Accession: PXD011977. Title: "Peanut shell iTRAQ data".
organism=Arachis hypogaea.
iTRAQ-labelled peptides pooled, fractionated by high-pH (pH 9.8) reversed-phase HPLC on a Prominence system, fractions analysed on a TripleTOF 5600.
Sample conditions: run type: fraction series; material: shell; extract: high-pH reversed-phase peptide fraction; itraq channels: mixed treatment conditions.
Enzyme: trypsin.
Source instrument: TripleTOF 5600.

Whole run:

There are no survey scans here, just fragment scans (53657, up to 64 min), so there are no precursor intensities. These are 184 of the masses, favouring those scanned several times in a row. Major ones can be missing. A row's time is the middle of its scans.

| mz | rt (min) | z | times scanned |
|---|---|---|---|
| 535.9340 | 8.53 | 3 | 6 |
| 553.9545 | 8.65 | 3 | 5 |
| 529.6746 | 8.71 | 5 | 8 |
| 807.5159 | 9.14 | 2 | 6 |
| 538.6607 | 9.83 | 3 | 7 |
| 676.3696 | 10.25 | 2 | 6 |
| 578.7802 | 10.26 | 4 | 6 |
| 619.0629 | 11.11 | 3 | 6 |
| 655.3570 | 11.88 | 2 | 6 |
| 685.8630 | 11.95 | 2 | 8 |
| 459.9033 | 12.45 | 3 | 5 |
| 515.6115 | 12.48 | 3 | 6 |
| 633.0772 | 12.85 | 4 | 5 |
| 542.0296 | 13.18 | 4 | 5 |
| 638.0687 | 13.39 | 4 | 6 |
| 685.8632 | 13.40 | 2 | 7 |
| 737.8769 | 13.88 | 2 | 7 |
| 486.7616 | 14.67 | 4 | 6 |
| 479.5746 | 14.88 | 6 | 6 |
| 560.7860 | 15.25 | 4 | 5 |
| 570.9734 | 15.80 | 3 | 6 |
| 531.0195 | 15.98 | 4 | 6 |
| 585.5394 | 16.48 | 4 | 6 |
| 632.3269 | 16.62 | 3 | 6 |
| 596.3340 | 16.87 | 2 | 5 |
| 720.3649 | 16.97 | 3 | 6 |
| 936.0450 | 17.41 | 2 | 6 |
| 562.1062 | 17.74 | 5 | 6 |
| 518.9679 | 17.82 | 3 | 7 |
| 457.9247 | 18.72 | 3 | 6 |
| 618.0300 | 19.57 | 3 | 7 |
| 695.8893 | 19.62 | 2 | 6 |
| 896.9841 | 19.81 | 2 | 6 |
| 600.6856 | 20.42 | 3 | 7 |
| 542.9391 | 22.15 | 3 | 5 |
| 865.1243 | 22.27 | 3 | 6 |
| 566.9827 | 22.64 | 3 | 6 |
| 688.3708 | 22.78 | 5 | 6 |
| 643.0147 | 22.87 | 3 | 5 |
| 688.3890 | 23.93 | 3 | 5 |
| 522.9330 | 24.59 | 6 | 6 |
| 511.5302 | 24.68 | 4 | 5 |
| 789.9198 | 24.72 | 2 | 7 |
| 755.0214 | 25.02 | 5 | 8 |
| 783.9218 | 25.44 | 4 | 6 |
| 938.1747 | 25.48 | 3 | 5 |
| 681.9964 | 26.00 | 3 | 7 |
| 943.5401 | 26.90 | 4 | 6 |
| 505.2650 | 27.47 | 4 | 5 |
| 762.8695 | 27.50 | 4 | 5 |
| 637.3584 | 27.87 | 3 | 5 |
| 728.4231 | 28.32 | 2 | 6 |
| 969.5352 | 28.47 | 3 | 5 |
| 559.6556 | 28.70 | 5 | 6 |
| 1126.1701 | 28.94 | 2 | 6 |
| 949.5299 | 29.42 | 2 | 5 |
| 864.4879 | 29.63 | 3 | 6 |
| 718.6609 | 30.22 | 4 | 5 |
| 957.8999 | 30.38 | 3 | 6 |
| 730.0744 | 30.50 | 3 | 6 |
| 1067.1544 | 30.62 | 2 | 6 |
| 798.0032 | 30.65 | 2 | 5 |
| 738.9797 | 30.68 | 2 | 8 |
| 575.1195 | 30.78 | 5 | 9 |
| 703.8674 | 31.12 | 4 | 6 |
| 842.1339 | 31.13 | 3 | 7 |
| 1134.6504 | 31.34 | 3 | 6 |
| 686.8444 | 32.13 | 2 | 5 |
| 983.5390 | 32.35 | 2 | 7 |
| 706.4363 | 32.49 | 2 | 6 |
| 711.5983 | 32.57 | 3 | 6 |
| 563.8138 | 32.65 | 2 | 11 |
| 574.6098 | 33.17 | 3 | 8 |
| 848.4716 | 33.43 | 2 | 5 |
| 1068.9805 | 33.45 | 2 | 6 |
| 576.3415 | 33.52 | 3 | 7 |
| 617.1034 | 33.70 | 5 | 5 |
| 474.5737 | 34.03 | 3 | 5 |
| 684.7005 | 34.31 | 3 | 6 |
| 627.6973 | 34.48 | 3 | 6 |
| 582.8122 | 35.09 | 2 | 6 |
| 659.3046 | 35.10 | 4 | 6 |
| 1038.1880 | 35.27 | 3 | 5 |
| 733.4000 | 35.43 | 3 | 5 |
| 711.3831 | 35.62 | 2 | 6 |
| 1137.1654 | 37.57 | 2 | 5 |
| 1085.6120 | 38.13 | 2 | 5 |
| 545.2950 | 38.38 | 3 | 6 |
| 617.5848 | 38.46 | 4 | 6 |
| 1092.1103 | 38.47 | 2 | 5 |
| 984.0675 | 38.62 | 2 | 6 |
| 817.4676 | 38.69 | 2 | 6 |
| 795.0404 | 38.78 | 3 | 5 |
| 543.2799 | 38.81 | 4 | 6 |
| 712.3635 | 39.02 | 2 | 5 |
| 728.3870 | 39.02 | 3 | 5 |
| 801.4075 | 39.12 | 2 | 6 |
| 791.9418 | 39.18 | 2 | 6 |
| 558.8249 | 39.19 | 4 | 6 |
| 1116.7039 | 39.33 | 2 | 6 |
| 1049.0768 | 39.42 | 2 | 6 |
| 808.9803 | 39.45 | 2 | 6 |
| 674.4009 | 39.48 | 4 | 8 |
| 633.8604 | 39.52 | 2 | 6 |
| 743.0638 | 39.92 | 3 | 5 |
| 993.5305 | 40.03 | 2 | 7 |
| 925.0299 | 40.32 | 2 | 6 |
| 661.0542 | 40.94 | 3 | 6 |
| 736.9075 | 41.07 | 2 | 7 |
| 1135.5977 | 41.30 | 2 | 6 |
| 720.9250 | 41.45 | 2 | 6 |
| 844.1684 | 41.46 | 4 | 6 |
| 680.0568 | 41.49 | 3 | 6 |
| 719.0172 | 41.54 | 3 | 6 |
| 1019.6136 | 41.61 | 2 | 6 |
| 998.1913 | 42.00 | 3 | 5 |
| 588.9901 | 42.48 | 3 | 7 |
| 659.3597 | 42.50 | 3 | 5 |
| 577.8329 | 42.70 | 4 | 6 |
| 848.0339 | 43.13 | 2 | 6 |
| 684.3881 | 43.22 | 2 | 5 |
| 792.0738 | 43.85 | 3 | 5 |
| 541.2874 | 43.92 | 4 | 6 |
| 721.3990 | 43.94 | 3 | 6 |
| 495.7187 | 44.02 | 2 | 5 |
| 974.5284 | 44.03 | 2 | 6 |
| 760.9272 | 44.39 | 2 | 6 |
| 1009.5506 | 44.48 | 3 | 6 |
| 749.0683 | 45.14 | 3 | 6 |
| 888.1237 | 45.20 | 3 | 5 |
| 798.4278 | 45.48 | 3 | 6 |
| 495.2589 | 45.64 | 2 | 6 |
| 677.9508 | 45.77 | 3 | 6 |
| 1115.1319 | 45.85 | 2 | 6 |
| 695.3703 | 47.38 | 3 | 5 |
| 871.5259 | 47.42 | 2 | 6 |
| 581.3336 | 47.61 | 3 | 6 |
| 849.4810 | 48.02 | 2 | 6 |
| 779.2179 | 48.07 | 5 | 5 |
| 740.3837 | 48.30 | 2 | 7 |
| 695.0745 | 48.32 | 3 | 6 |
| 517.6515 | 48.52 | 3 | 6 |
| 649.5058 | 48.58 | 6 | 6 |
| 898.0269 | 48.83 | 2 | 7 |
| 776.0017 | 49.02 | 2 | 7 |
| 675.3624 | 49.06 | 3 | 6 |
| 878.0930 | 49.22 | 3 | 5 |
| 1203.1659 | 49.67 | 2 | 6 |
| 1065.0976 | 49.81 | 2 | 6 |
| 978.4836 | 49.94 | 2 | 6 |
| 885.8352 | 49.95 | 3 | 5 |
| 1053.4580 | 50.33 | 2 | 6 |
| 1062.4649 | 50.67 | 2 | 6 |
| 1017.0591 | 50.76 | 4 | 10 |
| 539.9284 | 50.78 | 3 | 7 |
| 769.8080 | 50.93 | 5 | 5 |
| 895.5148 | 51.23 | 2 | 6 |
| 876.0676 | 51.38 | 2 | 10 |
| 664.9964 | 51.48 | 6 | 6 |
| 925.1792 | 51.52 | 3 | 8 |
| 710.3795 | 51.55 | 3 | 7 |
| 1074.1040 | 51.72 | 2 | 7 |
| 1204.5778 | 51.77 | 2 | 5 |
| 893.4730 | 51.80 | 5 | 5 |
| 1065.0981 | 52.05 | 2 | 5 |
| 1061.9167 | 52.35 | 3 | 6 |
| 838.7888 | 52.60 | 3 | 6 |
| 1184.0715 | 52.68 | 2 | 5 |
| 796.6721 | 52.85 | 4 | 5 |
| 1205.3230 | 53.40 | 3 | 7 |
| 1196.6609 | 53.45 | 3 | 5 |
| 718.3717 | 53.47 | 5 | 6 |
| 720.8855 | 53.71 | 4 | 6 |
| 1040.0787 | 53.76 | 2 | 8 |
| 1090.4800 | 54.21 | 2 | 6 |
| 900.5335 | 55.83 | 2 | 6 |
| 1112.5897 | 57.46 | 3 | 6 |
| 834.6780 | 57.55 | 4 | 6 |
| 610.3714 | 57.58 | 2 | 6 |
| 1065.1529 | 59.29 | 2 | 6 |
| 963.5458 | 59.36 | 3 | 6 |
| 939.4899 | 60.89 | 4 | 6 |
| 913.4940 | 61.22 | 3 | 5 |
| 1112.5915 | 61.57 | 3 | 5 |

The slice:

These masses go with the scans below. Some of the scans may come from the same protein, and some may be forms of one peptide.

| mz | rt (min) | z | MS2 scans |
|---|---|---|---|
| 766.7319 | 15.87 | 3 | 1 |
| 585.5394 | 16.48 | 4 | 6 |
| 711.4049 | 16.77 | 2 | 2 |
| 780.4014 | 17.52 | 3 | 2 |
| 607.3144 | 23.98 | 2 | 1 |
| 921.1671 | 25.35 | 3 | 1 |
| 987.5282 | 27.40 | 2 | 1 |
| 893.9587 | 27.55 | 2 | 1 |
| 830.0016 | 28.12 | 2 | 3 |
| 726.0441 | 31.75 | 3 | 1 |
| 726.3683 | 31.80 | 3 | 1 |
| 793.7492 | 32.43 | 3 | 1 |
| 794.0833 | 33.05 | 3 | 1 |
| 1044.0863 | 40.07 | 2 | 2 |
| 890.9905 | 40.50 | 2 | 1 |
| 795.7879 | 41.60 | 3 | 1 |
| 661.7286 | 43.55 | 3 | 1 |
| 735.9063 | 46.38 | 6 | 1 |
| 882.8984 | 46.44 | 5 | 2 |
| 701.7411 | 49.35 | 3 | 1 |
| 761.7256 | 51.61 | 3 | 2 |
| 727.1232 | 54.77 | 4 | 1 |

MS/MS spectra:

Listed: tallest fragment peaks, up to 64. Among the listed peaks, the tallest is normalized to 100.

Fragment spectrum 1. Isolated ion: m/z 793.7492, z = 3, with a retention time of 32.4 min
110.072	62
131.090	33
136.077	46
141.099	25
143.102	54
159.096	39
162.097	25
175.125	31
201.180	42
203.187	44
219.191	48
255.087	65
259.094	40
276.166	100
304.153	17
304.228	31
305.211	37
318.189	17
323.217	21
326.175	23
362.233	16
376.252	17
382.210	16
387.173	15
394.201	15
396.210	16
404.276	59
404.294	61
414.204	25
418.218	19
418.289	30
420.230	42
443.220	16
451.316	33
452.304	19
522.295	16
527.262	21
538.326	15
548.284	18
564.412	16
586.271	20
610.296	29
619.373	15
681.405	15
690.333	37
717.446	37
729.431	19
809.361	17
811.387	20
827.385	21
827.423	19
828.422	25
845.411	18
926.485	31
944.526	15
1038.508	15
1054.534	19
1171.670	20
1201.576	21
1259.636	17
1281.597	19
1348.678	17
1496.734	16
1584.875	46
Explained peaks: 276.17 [y_2 +TR], 690.33 [y_6], 827.39 [y_7 +H], 414.20 [y_7²⁺], 926.49 [y_8 +V], 1054.53 [y_9 +Q], 1201.58 [y_10 +F], 1348.68 [y_11 +F], 404.28 [b_1 +(itraq8)-V], 729.43 [b_4 +PID], 110.07 [imm H], 305.21 [cleaved tag]
Sequence: (itraq8)-VPIDSNTFFQVHGELDTR
Probability correct: 99%
Protein: Outer envelope pore protein (DS421_19g661410, A0A6B9VCL1)

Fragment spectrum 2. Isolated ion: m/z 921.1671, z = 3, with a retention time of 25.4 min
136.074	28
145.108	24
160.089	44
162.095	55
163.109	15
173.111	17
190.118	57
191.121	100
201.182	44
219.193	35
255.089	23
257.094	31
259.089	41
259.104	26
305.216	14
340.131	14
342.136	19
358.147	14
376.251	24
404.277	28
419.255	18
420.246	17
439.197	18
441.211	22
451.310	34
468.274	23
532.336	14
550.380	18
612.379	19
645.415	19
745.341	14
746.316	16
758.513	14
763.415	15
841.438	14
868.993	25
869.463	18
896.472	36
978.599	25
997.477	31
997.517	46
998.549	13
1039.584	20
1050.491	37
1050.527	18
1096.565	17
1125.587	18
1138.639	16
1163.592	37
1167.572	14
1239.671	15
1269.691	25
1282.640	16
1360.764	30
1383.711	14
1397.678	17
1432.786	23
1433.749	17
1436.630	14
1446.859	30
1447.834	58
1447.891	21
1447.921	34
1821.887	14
Explained peaks: 451.31 [y_1 +K(itraq8)], 550.38 [y_2 +V], 978.60 [y_6], 404.28 [b_1 +(itraq8)-V], 1050.49 [b_7], 1163.59 [b_8 +L], 1397.68 [b_10 +YA], 136.07 [imm Y], 305.22 [cleaved tag]
Sequence: (itraq8)-VSEEDGELYAVDATNSNIVK(itraq8)
Probability correct: 90%
Protein: NHL repeat-containing protein (Ahy_B08g092268, A0A444Y3R8)

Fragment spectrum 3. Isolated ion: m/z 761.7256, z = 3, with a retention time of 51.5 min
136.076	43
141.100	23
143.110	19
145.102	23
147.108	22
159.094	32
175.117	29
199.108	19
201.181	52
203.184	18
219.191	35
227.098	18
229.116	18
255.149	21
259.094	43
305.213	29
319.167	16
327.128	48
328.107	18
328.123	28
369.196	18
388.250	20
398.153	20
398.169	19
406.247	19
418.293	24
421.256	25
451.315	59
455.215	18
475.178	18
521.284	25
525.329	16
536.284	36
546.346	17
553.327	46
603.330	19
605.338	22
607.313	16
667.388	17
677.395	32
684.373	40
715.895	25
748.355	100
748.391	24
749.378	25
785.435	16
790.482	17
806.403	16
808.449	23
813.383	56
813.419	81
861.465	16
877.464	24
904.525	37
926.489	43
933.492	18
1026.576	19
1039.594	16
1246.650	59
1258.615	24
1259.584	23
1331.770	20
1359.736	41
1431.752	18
Explained peaks: 175.12 [y_1 +R], 421.26 [y_3 +FV], 536.28 [y_4 +D], 748.36 [y_6 +PD], 1258.62 [y_11], 553.33 [b_2 +(itraq8)-TF], 684.37 [b_3 +M], 813.42 [b_4 +E], 926.49 [b_5 +L], 525.33 [a_2], 327.13 [internal-PND], 398.17 [internal-PNDA], 305.21 [cleaved tag]
Sequence: (itraq8)-TFMELVPNDALPDDFVR
Probability correct: 99%
Protein: Pyridine nucleotide-disulfide oxidoreductase domain-containing protein 2 (Ahy_A08g040484, A0A445BZB4)

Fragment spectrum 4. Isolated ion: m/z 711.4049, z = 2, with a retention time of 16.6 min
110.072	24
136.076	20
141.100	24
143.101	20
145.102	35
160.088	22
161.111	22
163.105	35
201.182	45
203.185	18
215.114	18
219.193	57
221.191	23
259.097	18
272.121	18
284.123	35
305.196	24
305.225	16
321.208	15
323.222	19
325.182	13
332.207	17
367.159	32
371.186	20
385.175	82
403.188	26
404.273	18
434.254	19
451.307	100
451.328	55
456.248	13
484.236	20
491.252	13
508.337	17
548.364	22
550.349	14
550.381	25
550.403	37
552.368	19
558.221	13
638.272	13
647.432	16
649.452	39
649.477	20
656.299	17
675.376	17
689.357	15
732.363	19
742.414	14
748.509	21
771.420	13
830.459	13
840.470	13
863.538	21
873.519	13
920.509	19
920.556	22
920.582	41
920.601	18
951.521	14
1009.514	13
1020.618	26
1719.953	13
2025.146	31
Explained peaks: 451.31 [y_1 +K(itraq8)], 550.38 [y_2 +V], 649.45 [y_3 +V], 748.51 [y_4 +V], 863.54 [y_5 +D], 920.58 [y_6 +G], 403.19 [b_4], 284.12 [b_3-H2O], 385.18 [b_4-H2O], 484.24 [b_5-H2O], 656.30 [b_7-H2O], 272.12 [internal-VGD]
Sequence: DSVTVGDVVVK(itraq8)
Probability correct: 99%
Protein: Aspartic proteinase (Ahy_B09g096232, A0A444XJA2)

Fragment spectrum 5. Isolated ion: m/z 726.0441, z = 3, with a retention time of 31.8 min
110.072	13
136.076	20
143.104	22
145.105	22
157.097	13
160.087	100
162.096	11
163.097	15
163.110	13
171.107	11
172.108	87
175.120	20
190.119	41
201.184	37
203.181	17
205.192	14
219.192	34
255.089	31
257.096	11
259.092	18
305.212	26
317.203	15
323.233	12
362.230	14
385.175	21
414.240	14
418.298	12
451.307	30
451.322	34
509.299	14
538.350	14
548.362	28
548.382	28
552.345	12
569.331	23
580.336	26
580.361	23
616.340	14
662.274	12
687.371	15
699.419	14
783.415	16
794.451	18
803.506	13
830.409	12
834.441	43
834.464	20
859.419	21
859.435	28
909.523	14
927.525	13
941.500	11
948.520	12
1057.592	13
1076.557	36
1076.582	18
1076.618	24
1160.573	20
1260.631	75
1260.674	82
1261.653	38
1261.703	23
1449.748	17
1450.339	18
Explained peaks: 175.12 [y_1 +R], 616.34 [y_5], 687.37 [y_6 +A], 859.42 [y_8 +GD], 362.23 [b_1 +(itraq8)-G], 509.30 [b_2 +F], 580.34 [b_3 +A], 927.53 [b_6 +FVT], 909.52 [b_6-H2O], 552.35 [a_3], 305.21 [cleaved tag]
Sequence: (itraq8)-GFAFVTM(ox)GSVGDAQEAIR
Probability correct: 90%
Protein: RRM domain-containing protein (Ahy_B10g105838, A0A444X8Y8)

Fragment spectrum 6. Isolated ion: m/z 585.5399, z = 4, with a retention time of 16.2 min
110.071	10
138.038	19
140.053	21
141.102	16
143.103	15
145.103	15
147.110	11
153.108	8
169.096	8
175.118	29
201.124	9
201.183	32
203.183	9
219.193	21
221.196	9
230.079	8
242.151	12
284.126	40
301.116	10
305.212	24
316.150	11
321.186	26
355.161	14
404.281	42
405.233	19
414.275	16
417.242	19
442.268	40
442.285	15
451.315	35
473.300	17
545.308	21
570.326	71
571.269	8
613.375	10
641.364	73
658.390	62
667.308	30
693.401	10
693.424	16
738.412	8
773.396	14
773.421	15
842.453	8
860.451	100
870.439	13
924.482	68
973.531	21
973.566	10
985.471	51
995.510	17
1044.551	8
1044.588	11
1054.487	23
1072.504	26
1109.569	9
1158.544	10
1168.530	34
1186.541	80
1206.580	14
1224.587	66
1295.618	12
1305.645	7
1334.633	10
Explained peaks: 175.12 [y_1 +R], 417.24 [y_3 +LE], 545.31 [y_4 +Q], 658.39 [y_5 +L], 773.42 [y_6 +D], 860.45 [y_7 +S], 973.53 [y_8 +L], 1044.55 [y_9 +A], 442.27 [b_1 +(itraq8)-H], 570.33 [b_2 +Q], 641.36 [b_3 +A], 321.19 [b_3²⁺], 738.41 [b_4 +P], 405.23 [b_5²⁺ +A], 924.48 [b_6 +D], 995.51 [b_7 +A], 1109.57 [b_8 +N], 1224.59 [b_9 +D], 1295.62 [b_10 +A], 842.45 [y_7-H2O], 1206.58 [b_9-H2O], 414.28 [a_1], 613.38 [a_3], 141.10 [internal-AP-CO], 169.10 [internal-AP], 201.12 [internal-LS], 242.15 [internal-LQ], 284.13 [internal-PAD], 301.12 [internal-DAN], 316.15 [internal-LSD], 355.16 [internal-APAD], 110.07 [imm H], 305.21 [cleaved tag]
Sequence: (itraq8)-HQAPADANDAALSDLQLER
Probability correct: 50%
Lower-ranked matches: (itraq8)-HQAPADANDAAISDLQLER (prob. 50%)
Protein: Tubulin beta chain (Ahy_B06g079820, A0A444YG88)

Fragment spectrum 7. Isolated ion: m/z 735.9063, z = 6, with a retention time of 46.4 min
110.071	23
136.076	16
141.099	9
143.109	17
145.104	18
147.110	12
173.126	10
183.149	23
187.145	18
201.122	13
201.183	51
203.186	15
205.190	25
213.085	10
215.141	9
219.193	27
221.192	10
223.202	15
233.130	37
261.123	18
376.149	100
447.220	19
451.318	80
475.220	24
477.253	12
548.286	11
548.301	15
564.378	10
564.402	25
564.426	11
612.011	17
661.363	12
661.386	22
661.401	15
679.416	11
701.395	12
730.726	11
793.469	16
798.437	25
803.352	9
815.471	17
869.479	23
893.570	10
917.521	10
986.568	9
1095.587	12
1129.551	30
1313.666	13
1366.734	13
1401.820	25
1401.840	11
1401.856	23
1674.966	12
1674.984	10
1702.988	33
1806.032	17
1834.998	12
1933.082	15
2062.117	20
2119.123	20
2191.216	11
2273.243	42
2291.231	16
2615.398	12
Explained peaks: 451.32 [y_1 +K(itraq8)], 564.40 [y_2 +L], 679.42 [y_3 +D], 793.47 [y_4 +N], 1366.73 [y_9], 815.47 [b_4], 1401.84 [b_7 +GPK(itraq8)], 1702.99 [b_10 +PGF], 917.52 [b_11²⁺ +M], 612.01 [b_11³⁺], 1933.08 [b_12 +V], 2062.12 [b_13 +E], 2119.12 [b_14 +G], 1095.59 [b_15²⁺ +A], 730.73 [b_15³⁺], 2291.23 [b_16 +T], 798.44 [b_4-NH3], 2273.24 [b_16-H2O], 1674.98 [a_10], 376.15 [internal-PYD], 475.22 [internal-PYDV], 136.08 [imm Y]
Sequence: (itraq8)-RQPEGPK(itraq8)PGFMVEGATLETVTPIPYDVVNDLK(itraq8)
Probability correct: 90%
Protein: 60S ribosomal protein (Ahy_B06g080446, A0A444YI37)

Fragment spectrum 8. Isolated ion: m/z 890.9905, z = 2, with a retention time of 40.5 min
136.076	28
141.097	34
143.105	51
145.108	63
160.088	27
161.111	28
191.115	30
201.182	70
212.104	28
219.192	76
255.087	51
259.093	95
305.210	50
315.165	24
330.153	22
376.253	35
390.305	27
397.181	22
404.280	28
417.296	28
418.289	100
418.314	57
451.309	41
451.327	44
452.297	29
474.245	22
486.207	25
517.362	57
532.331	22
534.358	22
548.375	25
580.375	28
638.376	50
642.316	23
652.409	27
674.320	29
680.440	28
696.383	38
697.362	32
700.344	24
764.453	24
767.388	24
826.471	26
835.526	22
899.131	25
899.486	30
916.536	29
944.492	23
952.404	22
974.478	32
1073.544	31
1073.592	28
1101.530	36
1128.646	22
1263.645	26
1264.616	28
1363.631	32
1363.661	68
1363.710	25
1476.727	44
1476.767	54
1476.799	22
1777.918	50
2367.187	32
Explained peaks: 700.34 [y_6], 1101.53 [y_11], 1264.62 [y_12 +Y], 1363.66 [y_13 +V], 418.29 [b_1 +(itraq8)-I], 517.36 [b_2 +V], 680.44 [b_3 +Y], 390.31 [a_1], 136.08 [imm Y], 305.21 [cleaved tag]
Sequence: (itraq8)-IVYGSGSISGFFSR
Probability correct: 90%
Protein: Aspartic proteinase (Ahy_B09g096232, A0A444XJA2)

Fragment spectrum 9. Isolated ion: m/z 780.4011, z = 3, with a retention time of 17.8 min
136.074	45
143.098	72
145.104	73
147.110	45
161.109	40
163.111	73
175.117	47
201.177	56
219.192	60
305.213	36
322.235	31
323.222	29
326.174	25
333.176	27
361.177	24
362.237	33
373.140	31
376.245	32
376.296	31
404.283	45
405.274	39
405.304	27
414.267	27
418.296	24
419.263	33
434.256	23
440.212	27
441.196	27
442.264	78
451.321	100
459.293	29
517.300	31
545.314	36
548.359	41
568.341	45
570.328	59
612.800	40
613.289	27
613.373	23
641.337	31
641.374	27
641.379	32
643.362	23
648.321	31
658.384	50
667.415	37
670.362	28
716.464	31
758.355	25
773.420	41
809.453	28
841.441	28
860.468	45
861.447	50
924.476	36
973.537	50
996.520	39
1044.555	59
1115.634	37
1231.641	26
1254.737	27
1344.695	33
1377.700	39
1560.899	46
Explained peaks: 175.12 [y_1 +R], 545.31 [y_4 +QLE], 658.38 [y_5 +L], 773.42 [y_6 +D], 973.54 [y_8 +LS], 1044.56 [y_9 +A], 1344.70 [y_12 +NDA], 442.26 [b_1 +(itraq8)-H], 570.33 [b_2 +Q], 641.37 [b_3 +A], 809.45 [b_5 +PA], 924.48 [b_6 +D], 612.80 [b_9²⁺ +AND], 648.32 [b_10²⁺ +A], 613.37 [a_3], 305.21 [cleaved tag]
Sequence: (itraq8)-HQAPADANDAALSDLQLER
Probability correct: 50%
Lower-ranked matches: (itraq8)-HQAPADANDAAISDLQLER (prob. 50%)
Protein: Tubulin beta chain (Ahy_B06g079820, A0A444YG88)

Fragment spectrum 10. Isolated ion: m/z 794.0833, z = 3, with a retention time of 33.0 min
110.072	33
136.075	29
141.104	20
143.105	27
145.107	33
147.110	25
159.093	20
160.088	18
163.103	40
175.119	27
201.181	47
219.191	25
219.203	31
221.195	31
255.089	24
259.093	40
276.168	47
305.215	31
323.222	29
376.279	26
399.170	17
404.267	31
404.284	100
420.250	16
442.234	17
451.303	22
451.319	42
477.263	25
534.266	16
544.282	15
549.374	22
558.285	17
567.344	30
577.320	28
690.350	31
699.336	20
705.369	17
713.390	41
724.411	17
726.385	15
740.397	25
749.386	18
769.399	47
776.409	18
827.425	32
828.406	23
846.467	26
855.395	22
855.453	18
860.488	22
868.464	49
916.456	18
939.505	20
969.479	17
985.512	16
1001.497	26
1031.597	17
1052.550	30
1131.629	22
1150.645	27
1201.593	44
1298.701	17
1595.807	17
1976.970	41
Explained peaks: 175.12 [y_1 +R], 276.17 [y_2 +T], 690.35 [y_6], 1201.59 [y_10], 404.28 [b_1 +(itraq8)-V], 1052.55 [b_16²⁺], 376.28 [a_1], 110.07 [imm H], 305.22 [cleaved tag]
Sequence: (itraq8)-VPIDSNTFFQVHGELDTR at M+1
Probability correct: 40%
Lower-ranked matches: (itraq8)-HDGGGGGRIPGGLGGRTPGGMGR (prob. 10%)
Protein: Outer envelope pore protein (DS421_19g661410, A0A6B9VCL1), if the peptide is right

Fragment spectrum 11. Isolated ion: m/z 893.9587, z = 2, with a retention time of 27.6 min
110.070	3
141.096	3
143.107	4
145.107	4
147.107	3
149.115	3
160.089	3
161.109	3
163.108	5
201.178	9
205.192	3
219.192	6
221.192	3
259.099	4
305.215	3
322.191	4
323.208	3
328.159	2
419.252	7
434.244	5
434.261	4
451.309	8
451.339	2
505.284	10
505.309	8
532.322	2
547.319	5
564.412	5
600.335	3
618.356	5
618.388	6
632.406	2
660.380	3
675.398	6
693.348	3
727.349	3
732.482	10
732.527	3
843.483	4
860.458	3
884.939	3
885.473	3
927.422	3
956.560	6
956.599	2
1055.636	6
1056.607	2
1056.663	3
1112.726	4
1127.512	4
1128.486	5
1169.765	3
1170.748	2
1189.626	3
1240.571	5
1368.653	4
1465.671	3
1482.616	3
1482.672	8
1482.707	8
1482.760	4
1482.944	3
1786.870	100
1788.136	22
Explained peaks: 322.19 [y_2 +FR], 727.35 [y_5 +EFE], 927.42 [y_7 +AE], 1127.51 [y_9 +AE], 1240.57 [y_10 +L], 1368.65 [y_11 +Q], 419.25 [b_1 +(itraq8)-N], 547.32 [b_2 +Q], 1189.63 [b_8], 632.41 [a_3], 884.94 [prec-H2O²⁺], 305.22 [cleaved tag]
Sequence: (itraq8)-NQLAEAEEFEFR
Probability correct: 90%
Protein: RNase H type-1 domain-containing protein (Ahy_B10g100557, A0A444WX62)

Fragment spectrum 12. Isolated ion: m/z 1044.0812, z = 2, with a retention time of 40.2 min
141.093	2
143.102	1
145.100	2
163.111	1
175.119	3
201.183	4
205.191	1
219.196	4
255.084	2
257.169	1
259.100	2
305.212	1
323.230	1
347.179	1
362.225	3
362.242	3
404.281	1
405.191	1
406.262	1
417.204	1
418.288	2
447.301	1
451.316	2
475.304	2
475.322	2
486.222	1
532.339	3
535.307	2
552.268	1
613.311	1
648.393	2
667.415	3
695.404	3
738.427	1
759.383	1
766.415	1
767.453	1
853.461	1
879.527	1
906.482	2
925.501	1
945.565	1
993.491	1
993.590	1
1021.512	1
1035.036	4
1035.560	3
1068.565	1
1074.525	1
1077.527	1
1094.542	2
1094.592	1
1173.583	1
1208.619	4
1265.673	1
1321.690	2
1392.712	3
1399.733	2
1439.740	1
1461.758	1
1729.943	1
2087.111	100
Explained peaks: 175.12 [y_1 +R], 535.31 [y_4 +NFV], 648.39 [y_5 +L], 906.48 [y_7 +EE], 993.49 [y_8 +S], 1094.54 [y_9 +T], 1321.69 [y_11 +LN], 1392.71 [y_12 +A], 475.32 [b_2 +(itraq8)-GL], 532.34 [b_3 +G], 695.40 [b_4 +Y], 879.53 [b_6 +AL], 1439.74 [b_11], 1077.53 [y_9-NH3], 1035.04 [prec-H2O²⁺], 1035.56 [prec-NH3²⁺], 2087.11 [prec], 305.21 [cleaved tag]
Sequence: (itraq8)-GLGYALNTSEELNFVR
Probability correct: 99%
Protein: D-cysteine desulfhydrase (Ahy_B02g059782, A0A445AH65)

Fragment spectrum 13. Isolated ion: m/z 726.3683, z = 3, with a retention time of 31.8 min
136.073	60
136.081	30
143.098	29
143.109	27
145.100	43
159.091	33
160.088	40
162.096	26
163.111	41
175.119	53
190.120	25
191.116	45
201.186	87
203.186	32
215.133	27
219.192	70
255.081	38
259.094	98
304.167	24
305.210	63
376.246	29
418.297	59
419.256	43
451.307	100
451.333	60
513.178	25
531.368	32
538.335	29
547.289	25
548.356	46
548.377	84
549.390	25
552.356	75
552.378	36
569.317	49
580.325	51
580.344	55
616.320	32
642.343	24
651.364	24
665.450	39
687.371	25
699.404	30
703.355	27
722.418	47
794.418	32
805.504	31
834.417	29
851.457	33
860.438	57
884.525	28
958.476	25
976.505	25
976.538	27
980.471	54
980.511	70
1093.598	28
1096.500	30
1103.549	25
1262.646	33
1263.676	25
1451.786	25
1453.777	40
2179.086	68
Explained peaks: 175.12 [y_1 +R], 687.37 [y_6], 958.48 [y_9 +VGD], 834.42 [y_16²⁺], 580.34 [b_3 +(itraq8)-GFA], 305.21 [cleaved tag]
Sequence: (itraq8)-GFAFVTM(ox)GSVGDAQEAIR at M+1
Probability correct: 20%
Lower-ranked matches: (itraq8)-LMLPPPPTQYESPC(cam)SR (prob. 5%)
Protein: RRM domain-containing protein (Ahy_B10g105838, A0A444X8Y8), if the peptide is right

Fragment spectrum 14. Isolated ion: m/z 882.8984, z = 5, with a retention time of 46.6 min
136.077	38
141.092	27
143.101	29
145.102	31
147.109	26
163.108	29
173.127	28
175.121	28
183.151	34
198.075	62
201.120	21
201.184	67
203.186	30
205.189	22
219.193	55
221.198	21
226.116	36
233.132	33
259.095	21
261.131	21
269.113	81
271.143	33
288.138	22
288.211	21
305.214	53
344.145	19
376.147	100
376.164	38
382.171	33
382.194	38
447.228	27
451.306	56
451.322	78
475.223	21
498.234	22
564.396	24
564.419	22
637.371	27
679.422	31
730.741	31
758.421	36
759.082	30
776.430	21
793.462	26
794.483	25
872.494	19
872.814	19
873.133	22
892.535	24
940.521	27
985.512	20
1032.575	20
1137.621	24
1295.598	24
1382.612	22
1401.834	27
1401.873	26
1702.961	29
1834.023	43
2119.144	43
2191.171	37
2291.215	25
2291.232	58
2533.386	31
The same neutral mass as scan 7, in a different charge state and at about the same time. The peaks in common include scan 7's b_10, b_14, b_15³⁺, b_16, y_1, y_2, y_3 and y_4.
Explained peaks: 451.32 [y_1 +K(itraq8)], 564.40 [y_2 +L], 679.42 [y_3 +D], 793.46 [y_4 +N], 892.54 [y_5 +V], 872.49 [b_5], 1401.83 [b_7 +PK(itraq8)], 1702.96 [b_10 +PGF], 1834.02 [b_11 +M], 2119.14 [b_14 +VEG], 730.74 [b_15³⁺ +A], 2291.23 [b_16 +T], 2533.39 [b_18 +LE], 776.43 [y_4-NH3], 1137.62 [b_16-NH3²⁺], 376.15 [internal-PYD], 136.08 [imm Y], 305.21 [cleaved tag]
Sequence: (itraq8)-RQPEGPK(itraq8)PGFMVEGATLETVTPIPYDVVNDLK(itraq8)
Probability correct: 90%
Protein: 60S ribosomal protein (Ahy_B06g080446, A0A444YI37)

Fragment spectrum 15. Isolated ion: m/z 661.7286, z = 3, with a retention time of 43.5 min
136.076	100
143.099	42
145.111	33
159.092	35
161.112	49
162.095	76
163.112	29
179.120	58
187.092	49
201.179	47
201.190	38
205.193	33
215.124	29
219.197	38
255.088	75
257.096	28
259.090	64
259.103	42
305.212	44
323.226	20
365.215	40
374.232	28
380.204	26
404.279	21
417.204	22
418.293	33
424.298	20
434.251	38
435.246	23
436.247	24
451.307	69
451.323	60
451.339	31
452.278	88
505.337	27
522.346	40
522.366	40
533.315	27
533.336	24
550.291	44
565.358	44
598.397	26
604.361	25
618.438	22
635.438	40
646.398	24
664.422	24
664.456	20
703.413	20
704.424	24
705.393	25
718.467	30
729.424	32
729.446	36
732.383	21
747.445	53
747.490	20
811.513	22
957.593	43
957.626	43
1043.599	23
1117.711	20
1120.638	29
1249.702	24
Explained peaks: 451.32 [y_1 +K(itraq8)], 522.35 [y_2 +A], 635.44 [y_3 +L], 434.25 [b_1 +(itraq8)-E], 533.32 [b_2 +V], 646.40 [b_3 +I], 747.45 [b_4 +T], 957.59 [b_6 +PI], 1120.64 [b_7 +Y], 1249.70 [b_8 +E], 729.45 [b_4-H2O], 505.34 [a_2], 136.08 [imm Y], 305.21 [cleaved tag]
Sequence: (itraq8)-EVITPIYEVLAK(itraq8)
Probability correct: 99%
Protein: 1,3-beta-glucan synthase (Ahy_A01g004165, A0A445EV32)

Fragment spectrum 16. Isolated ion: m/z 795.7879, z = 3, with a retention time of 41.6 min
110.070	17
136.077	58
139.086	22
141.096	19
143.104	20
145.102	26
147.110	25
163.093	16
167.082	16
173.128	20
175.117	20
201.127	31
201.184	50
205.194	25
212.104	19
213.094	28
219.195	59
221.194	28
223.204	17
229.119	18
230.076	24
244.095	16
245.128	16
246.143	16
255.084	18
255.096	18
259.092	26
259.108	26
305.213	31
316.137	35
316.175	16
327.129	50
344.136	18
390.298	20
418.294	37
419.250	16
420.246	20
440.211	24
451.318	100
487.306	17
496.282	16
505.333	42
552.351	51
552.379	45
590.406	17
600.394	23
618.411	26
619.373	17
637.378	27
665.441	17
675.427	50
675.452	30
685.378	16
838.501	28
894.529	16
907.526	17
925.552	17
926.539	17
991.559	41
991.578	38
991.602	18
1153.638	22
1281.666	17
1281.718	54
Explained peaks: 451.32 [y_1 +K(itraq8)], 665.44 [y_3 +IT], 894.53 [y_5 +ND], 991.58 [y_6 +P], 496.28 [y_6²⁺], 418.29 [b_1 +(itraq8)-L], 505.33 [b_2 +S], 618.41 [b_3 +I], 675.43 [b_4 +G], 838.50 [b_5 +Y], 1153.64 [b_8 +SLD], 1281.72 [b_9 +Q], 600.39 [b_3-H2O], 907.53 [b_6-H2O], 390.30 [a_1], 327.13 [internal-PND], 440.21 [internal-IPND], 136.08 [imm Y], 305.21 [cleaved tag]
Sequence: (itraq8)-LSIGYSLDQIPNDITK(itraq8)
Probability correct: 99%
Protein: Carbamoyl phosphate synthase arginine-specific large chain, chloroplastic (Ahy_A03g016899, A0A445E4R0)

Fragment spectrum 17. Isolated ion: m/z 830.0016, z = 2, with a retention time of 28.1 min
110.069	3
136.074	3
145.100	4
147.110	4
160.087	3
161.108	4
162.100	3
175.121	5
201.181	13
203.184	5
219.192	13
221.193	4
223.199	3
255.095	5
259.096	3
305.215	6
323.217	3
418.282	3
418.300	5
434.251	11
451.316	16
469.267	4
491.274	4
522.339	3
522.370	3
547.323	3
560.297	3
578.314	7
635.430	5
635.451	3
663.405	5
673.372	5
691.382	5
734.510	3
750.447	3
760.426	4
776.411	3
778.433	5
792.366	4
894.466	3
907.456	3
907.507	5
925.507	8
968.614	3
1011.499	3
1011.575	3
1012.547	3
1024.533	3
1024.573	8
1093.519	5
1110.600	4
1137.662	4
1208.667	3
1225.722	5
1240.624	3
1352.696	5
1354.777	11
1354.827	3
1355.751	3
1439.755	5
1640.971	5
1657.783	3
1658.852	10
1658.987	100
Explained peaks: 451.32 [y_1 +K(itraq8)], 635.43 [y_3 +LA], 734.51 [y_4 +V], 968.61 [y_6 +SF], 1225.72 [y_9 +GSL], 434.25 [b_1 +(itraq8)-E], 491.27 [b_2 +G], 578.31 [b_3 +S], 691.38 [b_4 +L], 778.43 [b_5 +S], 925.51 [b_6 +F], 1024.57 [b_7 +V], 1137.66 [b_8 +L], 1208.67 [b_9 +A], 560.30 [b_3-H2O], 673.37 [b_4-H2O], 760.43 [b_5-H2O], 1658.99 [prec]
Sequence: (itraq8)-EGSLSFVLAK(itraq8)
Probability correct: 99%
Protein: Aspartic proteinase (Ahy_B09g096232, A0A444XJA2)

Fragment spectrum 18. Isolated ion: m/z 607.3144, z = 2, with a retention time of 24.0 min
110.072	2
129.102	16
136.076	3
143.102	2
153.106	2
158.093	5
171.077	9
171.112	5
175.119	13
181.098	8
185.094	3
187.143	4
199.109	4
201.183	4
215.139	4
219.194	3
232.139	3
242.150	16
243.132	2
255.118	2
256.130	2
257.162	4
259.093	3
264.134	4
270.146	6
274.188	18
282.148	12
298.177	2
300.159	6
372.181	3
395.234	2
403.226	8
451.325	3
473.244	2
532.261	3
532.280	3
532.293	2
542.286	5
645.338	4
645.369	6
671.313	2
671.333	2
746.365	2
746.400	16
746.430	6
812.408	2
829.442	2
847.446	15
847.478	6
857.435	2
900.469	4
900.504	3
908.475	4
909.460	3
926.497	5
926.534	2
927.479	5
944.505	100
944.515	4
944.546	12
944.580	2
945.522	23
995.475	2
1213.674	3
Explained peaks: 175.12 [y_1 +R], 274.19 [y_2 +V], 403.23 [y_3 +E], 532.28 [y_4 +E], 645.37 [y_5 +L], 746.40 [y_6 +T], 847.45 [y_7 +T], 944.51 [y_8 +P], 171.08 [b_2 +(ac)-AG], 270.15 [b_3 +V], 158.09 [y_1-NH3], 257.16 [y_2-NH3], 829.44 [y_7-H2O], 926.50 [y_8-H2O], 927.48 [y_8-NH3], 542.29 [y_10-NH3²⁺], 242.15 [a_3], 171.11 [internal-PT-CO], 181.10 [internal-PT-H2O], 187.14 [internal-TL-CO], 199.11 [internal-PT], 215.14 [internal-TL], 243.13 [internal-LE], 259.09 [internal-EE], 298.18 [internal-VPT]
Sequence: (ac)-AGVPTTLEEVR
Probability correct: 99%
Protein: RRM domain-containing protein (Ahy_A03g016695, A0A445E492)

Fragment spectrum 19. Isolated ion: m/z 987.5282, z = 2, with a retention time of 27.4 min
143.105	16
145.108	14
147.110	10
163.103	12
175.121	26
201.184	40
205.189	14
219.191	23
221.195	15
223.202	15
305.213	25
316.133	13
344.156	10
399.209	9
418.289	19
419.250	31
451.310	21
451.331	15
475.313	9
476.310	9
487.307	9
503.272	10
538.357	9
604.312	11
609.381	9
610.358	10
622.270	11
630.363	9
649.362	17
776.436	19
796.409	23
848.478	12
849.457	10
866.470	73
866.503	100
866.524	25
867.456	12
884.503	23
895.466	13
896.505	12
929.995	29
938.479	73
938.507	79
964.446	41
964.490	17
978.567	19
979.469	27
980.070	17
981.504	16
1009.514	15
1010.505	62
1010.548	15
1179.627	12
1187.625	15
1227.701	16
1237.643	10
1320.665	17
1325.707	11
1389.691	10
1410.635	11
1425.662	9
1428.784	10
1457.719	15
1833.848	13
Explained peaks: nothing assigned
Sequence: none found

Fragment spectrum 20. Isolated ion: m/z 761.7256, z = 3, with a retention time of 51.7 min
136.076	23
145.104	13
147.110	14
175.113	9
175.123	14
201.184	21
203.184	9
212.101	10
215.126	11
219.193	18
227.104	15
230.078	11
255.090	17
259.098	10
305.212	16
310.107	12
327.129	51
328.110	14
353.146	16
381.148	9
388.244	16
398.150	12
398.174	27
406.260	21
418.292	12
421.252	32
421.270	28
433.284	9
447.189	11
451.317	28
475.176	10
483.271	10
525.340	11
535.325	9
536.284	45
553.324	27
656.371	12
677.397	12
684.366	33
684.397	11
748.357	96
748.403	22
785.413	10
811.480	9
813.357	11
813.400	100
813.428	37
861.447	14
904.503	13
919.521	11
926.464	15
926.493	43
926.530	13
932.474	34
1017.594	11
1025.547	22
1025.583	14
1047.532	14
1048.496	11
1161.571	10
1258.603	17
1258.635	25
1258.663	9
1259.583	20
The same precursor as scan 3 and at about the same time. Recurring here: scan 3's b_2, b_3, b_4, b_5, y_3, y_4, y_6 and y_11.
Explained peaks: 421.25 [y_3 +FVR], 536.28 [y_4 +D], 748.36 [y_6 +PD], 861.45 [y_7 +L], 932.47 [y_8 +A], 1161.57 [y_10 +ND], 1258.60 [y_11 +P], 406.26 [b_1 +(itraq8)-T], 553.32 [b_2 +F], 684.37 [b_3 +M], 813.40 [b_4 +E], 926.49 [b_5 +L], 1025.55 [b_6 +V], 535.33 [b_2-H2O], 525.34 [a_2], 656.37 [a_3], 785.41 [a_4], 212.10 [internal-PN], 230.08 [internal-ND], 327.13 [internal-PND], 328.11 [internal-PDD], 305.21 [cleaved tag]
Sequence: (itraq8)-TFMELVPNDALPDDFVR
Probability correct: 99%
Protein: Pyridine nucleotide-disulfide oxidoreductase domain-containing protein 2 (Ahy_A08g040484, A0A445BZB4)

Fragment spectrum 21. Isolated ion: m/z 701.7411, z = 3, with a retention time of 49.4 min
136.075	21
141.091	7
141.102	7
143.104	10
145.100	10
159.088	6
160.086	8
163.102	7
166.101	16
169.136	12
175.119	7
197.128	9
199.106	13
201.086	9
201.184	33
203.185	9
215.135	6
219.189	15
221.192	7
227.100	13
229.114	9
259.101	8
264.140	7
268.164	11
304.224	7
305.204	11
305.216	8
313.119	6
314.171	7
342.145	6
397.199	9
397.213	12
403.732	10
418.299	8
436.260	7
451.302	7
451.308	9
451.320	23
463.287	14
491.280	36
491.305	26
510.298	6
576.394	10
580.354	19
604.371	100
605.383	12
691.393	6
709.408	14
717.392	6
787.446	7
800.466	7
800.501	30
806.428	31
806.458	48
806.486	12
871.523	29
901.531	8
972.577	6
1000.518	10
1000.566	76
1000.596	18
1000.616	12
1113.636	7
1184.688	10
Explained peaks: 451.32 [y_1 +K(itraq8)], 580.35 [y_2 +E], 709.41 [y_3 +E], 806.46 [y_4 +P], 403.73 [y_4²⁺], 604.37 [b_2 +(itraq8)-WL], 800.50 [b_4 +PV], 871.52 [b_5 +A], 1000.57 [b_6 +E], 1184.69 [b_8 +LA], 691.39 [y_3-H2O], 901.53 [y_5-H2O], 972.58 [y_6-H2O], 268.16 [internal-PVA], 314.17 [internal-AEL]
Sequence: (itraq8)-WLPVAELALPEEK(itraq8)
Probability correct: 99%
Protein: Protein SEH1 (Ahy_A05g024699, A0A445D6T4)

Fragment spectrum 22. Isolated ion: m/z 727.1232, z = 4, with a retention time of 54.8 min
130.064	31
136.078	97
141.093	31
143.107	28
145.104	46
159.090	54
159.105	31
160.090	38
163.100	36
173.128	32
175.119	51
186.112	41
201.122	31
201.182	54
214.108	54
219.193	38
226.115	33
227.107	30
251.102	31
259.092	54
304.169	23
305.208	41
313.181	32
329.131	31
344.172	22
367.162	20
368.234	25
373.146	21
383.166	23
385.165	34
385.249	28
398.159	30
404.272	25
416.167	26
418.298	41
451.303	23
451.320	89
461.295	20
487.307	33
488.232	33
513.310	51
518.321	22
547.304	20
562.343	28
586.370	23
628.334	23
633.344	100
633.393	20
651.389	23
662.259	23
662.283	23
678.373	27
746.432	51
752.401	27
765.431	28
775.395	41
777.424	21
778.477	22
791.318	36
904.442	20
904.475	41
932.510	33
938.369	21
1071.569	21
Explained peaks: 175.12 [y_1 +R], 385.25 [y_3 +PL], 513.31 [y_4 +Q], 628.33 [y_5 +D], 775.40 [y_6 +F], 904.44 [y_7 +E], 404.27 [b_1 +(itraq8)-V], 518.32 [b_2 +N], 633.34 [b_3 +D], 746.43 [b_4 +L], 932.51 [b_5 +W], 368.23 [y_3-NH3], 159.09 [imm W], 305.21 [cleaved tag]
Sequence: (itraq8)-VNDLWGQPQFNGLDLEFDQPLR
Probability correct: 90%
Protein: FACT complex subunit (Ahy_B03g062913, A0A444ZVS2)

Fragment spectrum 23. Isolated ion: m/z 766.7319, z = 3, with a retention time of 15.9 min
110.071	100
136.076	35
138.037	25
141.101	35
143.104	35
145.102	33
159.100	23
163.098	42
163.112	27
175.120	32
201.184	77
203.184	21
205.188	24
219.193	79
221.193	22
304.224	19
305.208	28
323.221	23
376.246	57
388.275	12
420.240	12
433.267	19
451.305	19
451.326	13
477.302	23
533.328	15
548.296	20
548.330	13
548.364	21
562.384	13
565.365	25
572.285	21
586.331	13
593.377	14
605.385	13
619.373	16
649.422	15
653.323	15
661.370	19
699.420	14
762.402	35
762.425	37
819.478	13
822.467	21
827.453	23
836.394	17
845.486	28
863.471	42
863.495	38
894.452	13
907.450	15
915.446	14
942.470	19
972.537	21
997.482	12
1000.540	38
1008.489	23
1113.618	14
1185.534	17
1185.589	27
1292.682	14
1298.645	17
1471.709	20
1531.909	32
Explained peaks: 451.33 [y_1 +K(itraq8)], 565.37 [y_2 +N], 827.45 [y_4 +FD], 942.47 [y_5 +D], 1185.59 [y_8 +GGE], 1298.65 [y_9 +L], 376.25 [b_1 +(itraq8)-A], 477.30 [b_2 +T], 762.43 [b_5 +LGD], 863.47 [b_6 +T], 1000.54 [b_7 +H], 1113.62 [b_8 +L], 1471.71 [b_12], 548.33 [y_2-NH3], 915.45 [b_15-H2O²⁺], 562.38 [a_3], 972.54 [a_7], 110.07 [imm H], 305.21 [cleaved tag]
Sequence: (itraq8)-ATLGDTHLGGEDFDNK(itraq8)
Probability correct: 99%
Protein: RNase H type-1 domain-containing protein (Ahy_B10g100557, A0A444WX62)

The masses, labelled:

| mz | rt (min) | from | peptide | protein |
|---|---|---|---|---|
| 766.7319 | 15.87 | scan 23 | (itraq8)-ATLGDTHLGGEDFDNK(itraq8) | RNase H type-1 domain-containing protein (A0A444WX62) |
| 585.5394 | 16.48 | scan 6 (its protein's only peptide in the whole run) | (itraq8)-HQAPADANDAALSDLQLER (I or L uncertain) | Tubulin beta chain (A0A444YG88) (rests on one peptide) |
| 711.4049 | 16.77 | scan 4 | DSVTVGDVVVK(itraq8) | Aspartic proteinase (A0A444XJA2) |
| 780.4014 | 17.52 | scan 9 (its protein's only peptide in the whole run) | (itraq8)-HQAPADANDAALSDLQLER (I or L uncertain) | Tubulin beta chain (A0A444YG88) (rests on one peptide) |
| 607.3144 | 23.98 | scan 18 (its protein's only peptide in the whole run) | (ac)-AGVPTTLEEVR | RRM domain-containing protein (A0A445E492) (rests on one peptide) |
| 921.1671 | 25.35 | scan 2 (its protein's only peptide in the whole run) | (itraq8)-VSEEDGELYAVDATNSNIVK(itraq8) | NHL repeat-containing protein (A0A444Y3R8) (rests on one peptide) |
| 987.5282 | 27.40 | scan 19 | unknown | - |
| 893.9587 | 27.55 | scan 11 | (itraq8)-NQLAEAEEFEFR | RNase H type-1 domain-containing protein (A0A444WX62) |
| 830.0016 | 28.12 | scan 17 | (itraq8)-EGSLSFVLAK(itraq8) | Aspartic proteinase (A0A444XJA2) |
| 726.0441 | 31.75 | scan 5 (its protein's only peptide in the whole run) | (itraq8)-GFAFVTM(ox)GSVGDAQEAIR | RRM domain-containing protein (A0A444X8Y8) (rests on one peptide) |
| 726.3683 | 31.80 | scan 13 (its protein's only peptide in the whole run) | (itraq8)-GFAFVTM(ox)GSVGDAQEAIR at M+1 (only a guess) | RRM domain-containing protein (A0A444X8Y8), if the peptide is right (rests on one peptide) |
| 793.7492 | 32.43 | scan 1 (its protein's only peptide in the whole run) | (itraq8)-VPIDSNTFFQVHGELDTR | Outer envelope pore protein (A0A6B9VCL1) (rests on one peptide) |
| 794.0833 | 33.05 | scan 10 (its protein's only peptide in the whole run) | (itraq8)-VPIDSNTFFQVHGELDTR at M+1 (only a guess) | Outer envelope pore protein (A0A6B9VCL1), if the peptide is right (rests on one peptide) |
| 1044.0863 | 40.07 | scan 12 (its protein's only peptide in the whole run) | (itraq8)-GLGYALNTSEELNFVR | D-cysteine desulfhydrase (A0A445AH65) (rests on one peptide) |
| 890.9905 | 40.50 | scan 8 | (itraq8)-IVYGSGSISGFFSR | Aspartic proteinase (A0A444XJA2) |
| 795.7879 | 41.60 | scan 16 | (itraq8)-LSIGYSLDQIPNDITK(itraq8) | Carbamoyl phosphate synthase arginine-specific large chain, chloroplastic (A0A445E4R0) |
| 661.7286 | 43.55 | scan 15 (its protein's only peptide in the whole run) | (itraq8)-EVITPIYEVLAK(itraq8) | 1,3-beta-glucan synthase (A0A445EV32) (rests on one peptide) |
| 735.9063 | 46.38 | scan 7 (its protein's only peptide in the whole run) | (itraq8)-RQPEGPK(itraq8)PGFMVEGATLETVTPIPYDVVNDLK(itraq8) | 60S ribosomal protein (A0A444YI37) (rests on one peptide) |
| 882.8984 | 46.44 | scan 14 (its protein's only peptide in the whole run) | (itraq8)-RQPEGPK(itraq8)PGFMVEGATLETVTPIPYDVVNDLK(itraq8) | 60S ribosomal protein (A0A444YI37) (rests on one peptide) |
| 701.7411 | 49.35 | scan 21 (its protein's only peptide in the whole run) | (itraq8)-WLPVAELALPEEK(itraq8) | Protein SEH1 (A0A445D6T4) (rests on one peptide) |
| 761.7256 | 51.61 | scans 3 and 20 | (itraq8)-TFMELVPNDALPDDFVR | Pyridine nucleotide-disulfide oxidoreductase domain-containing protein 2 (A0A445BZB4) |
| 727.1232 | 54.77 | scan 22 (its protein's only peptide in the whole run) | (itraq8)-VNDLWGQPQFNGLDLEFDQPLR | FACT complex subunit (A0A444ZVS2) (rests on one peptide) |

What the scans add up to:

- Scans 4, 8 and 17: 3 peptides of Aspartic proteinase (Ahy_B09g096232, A0A444XJA2). These scans cover residues 146-170 and 180-189 of its 528 residues.
- Scans 11 and 23: 2 peptides of RNase H type-1 domain-containing protein (Ahy_B10g100557, A0A444WX62). These scans cover residues 243-258 and 592-603 of its 809 residues.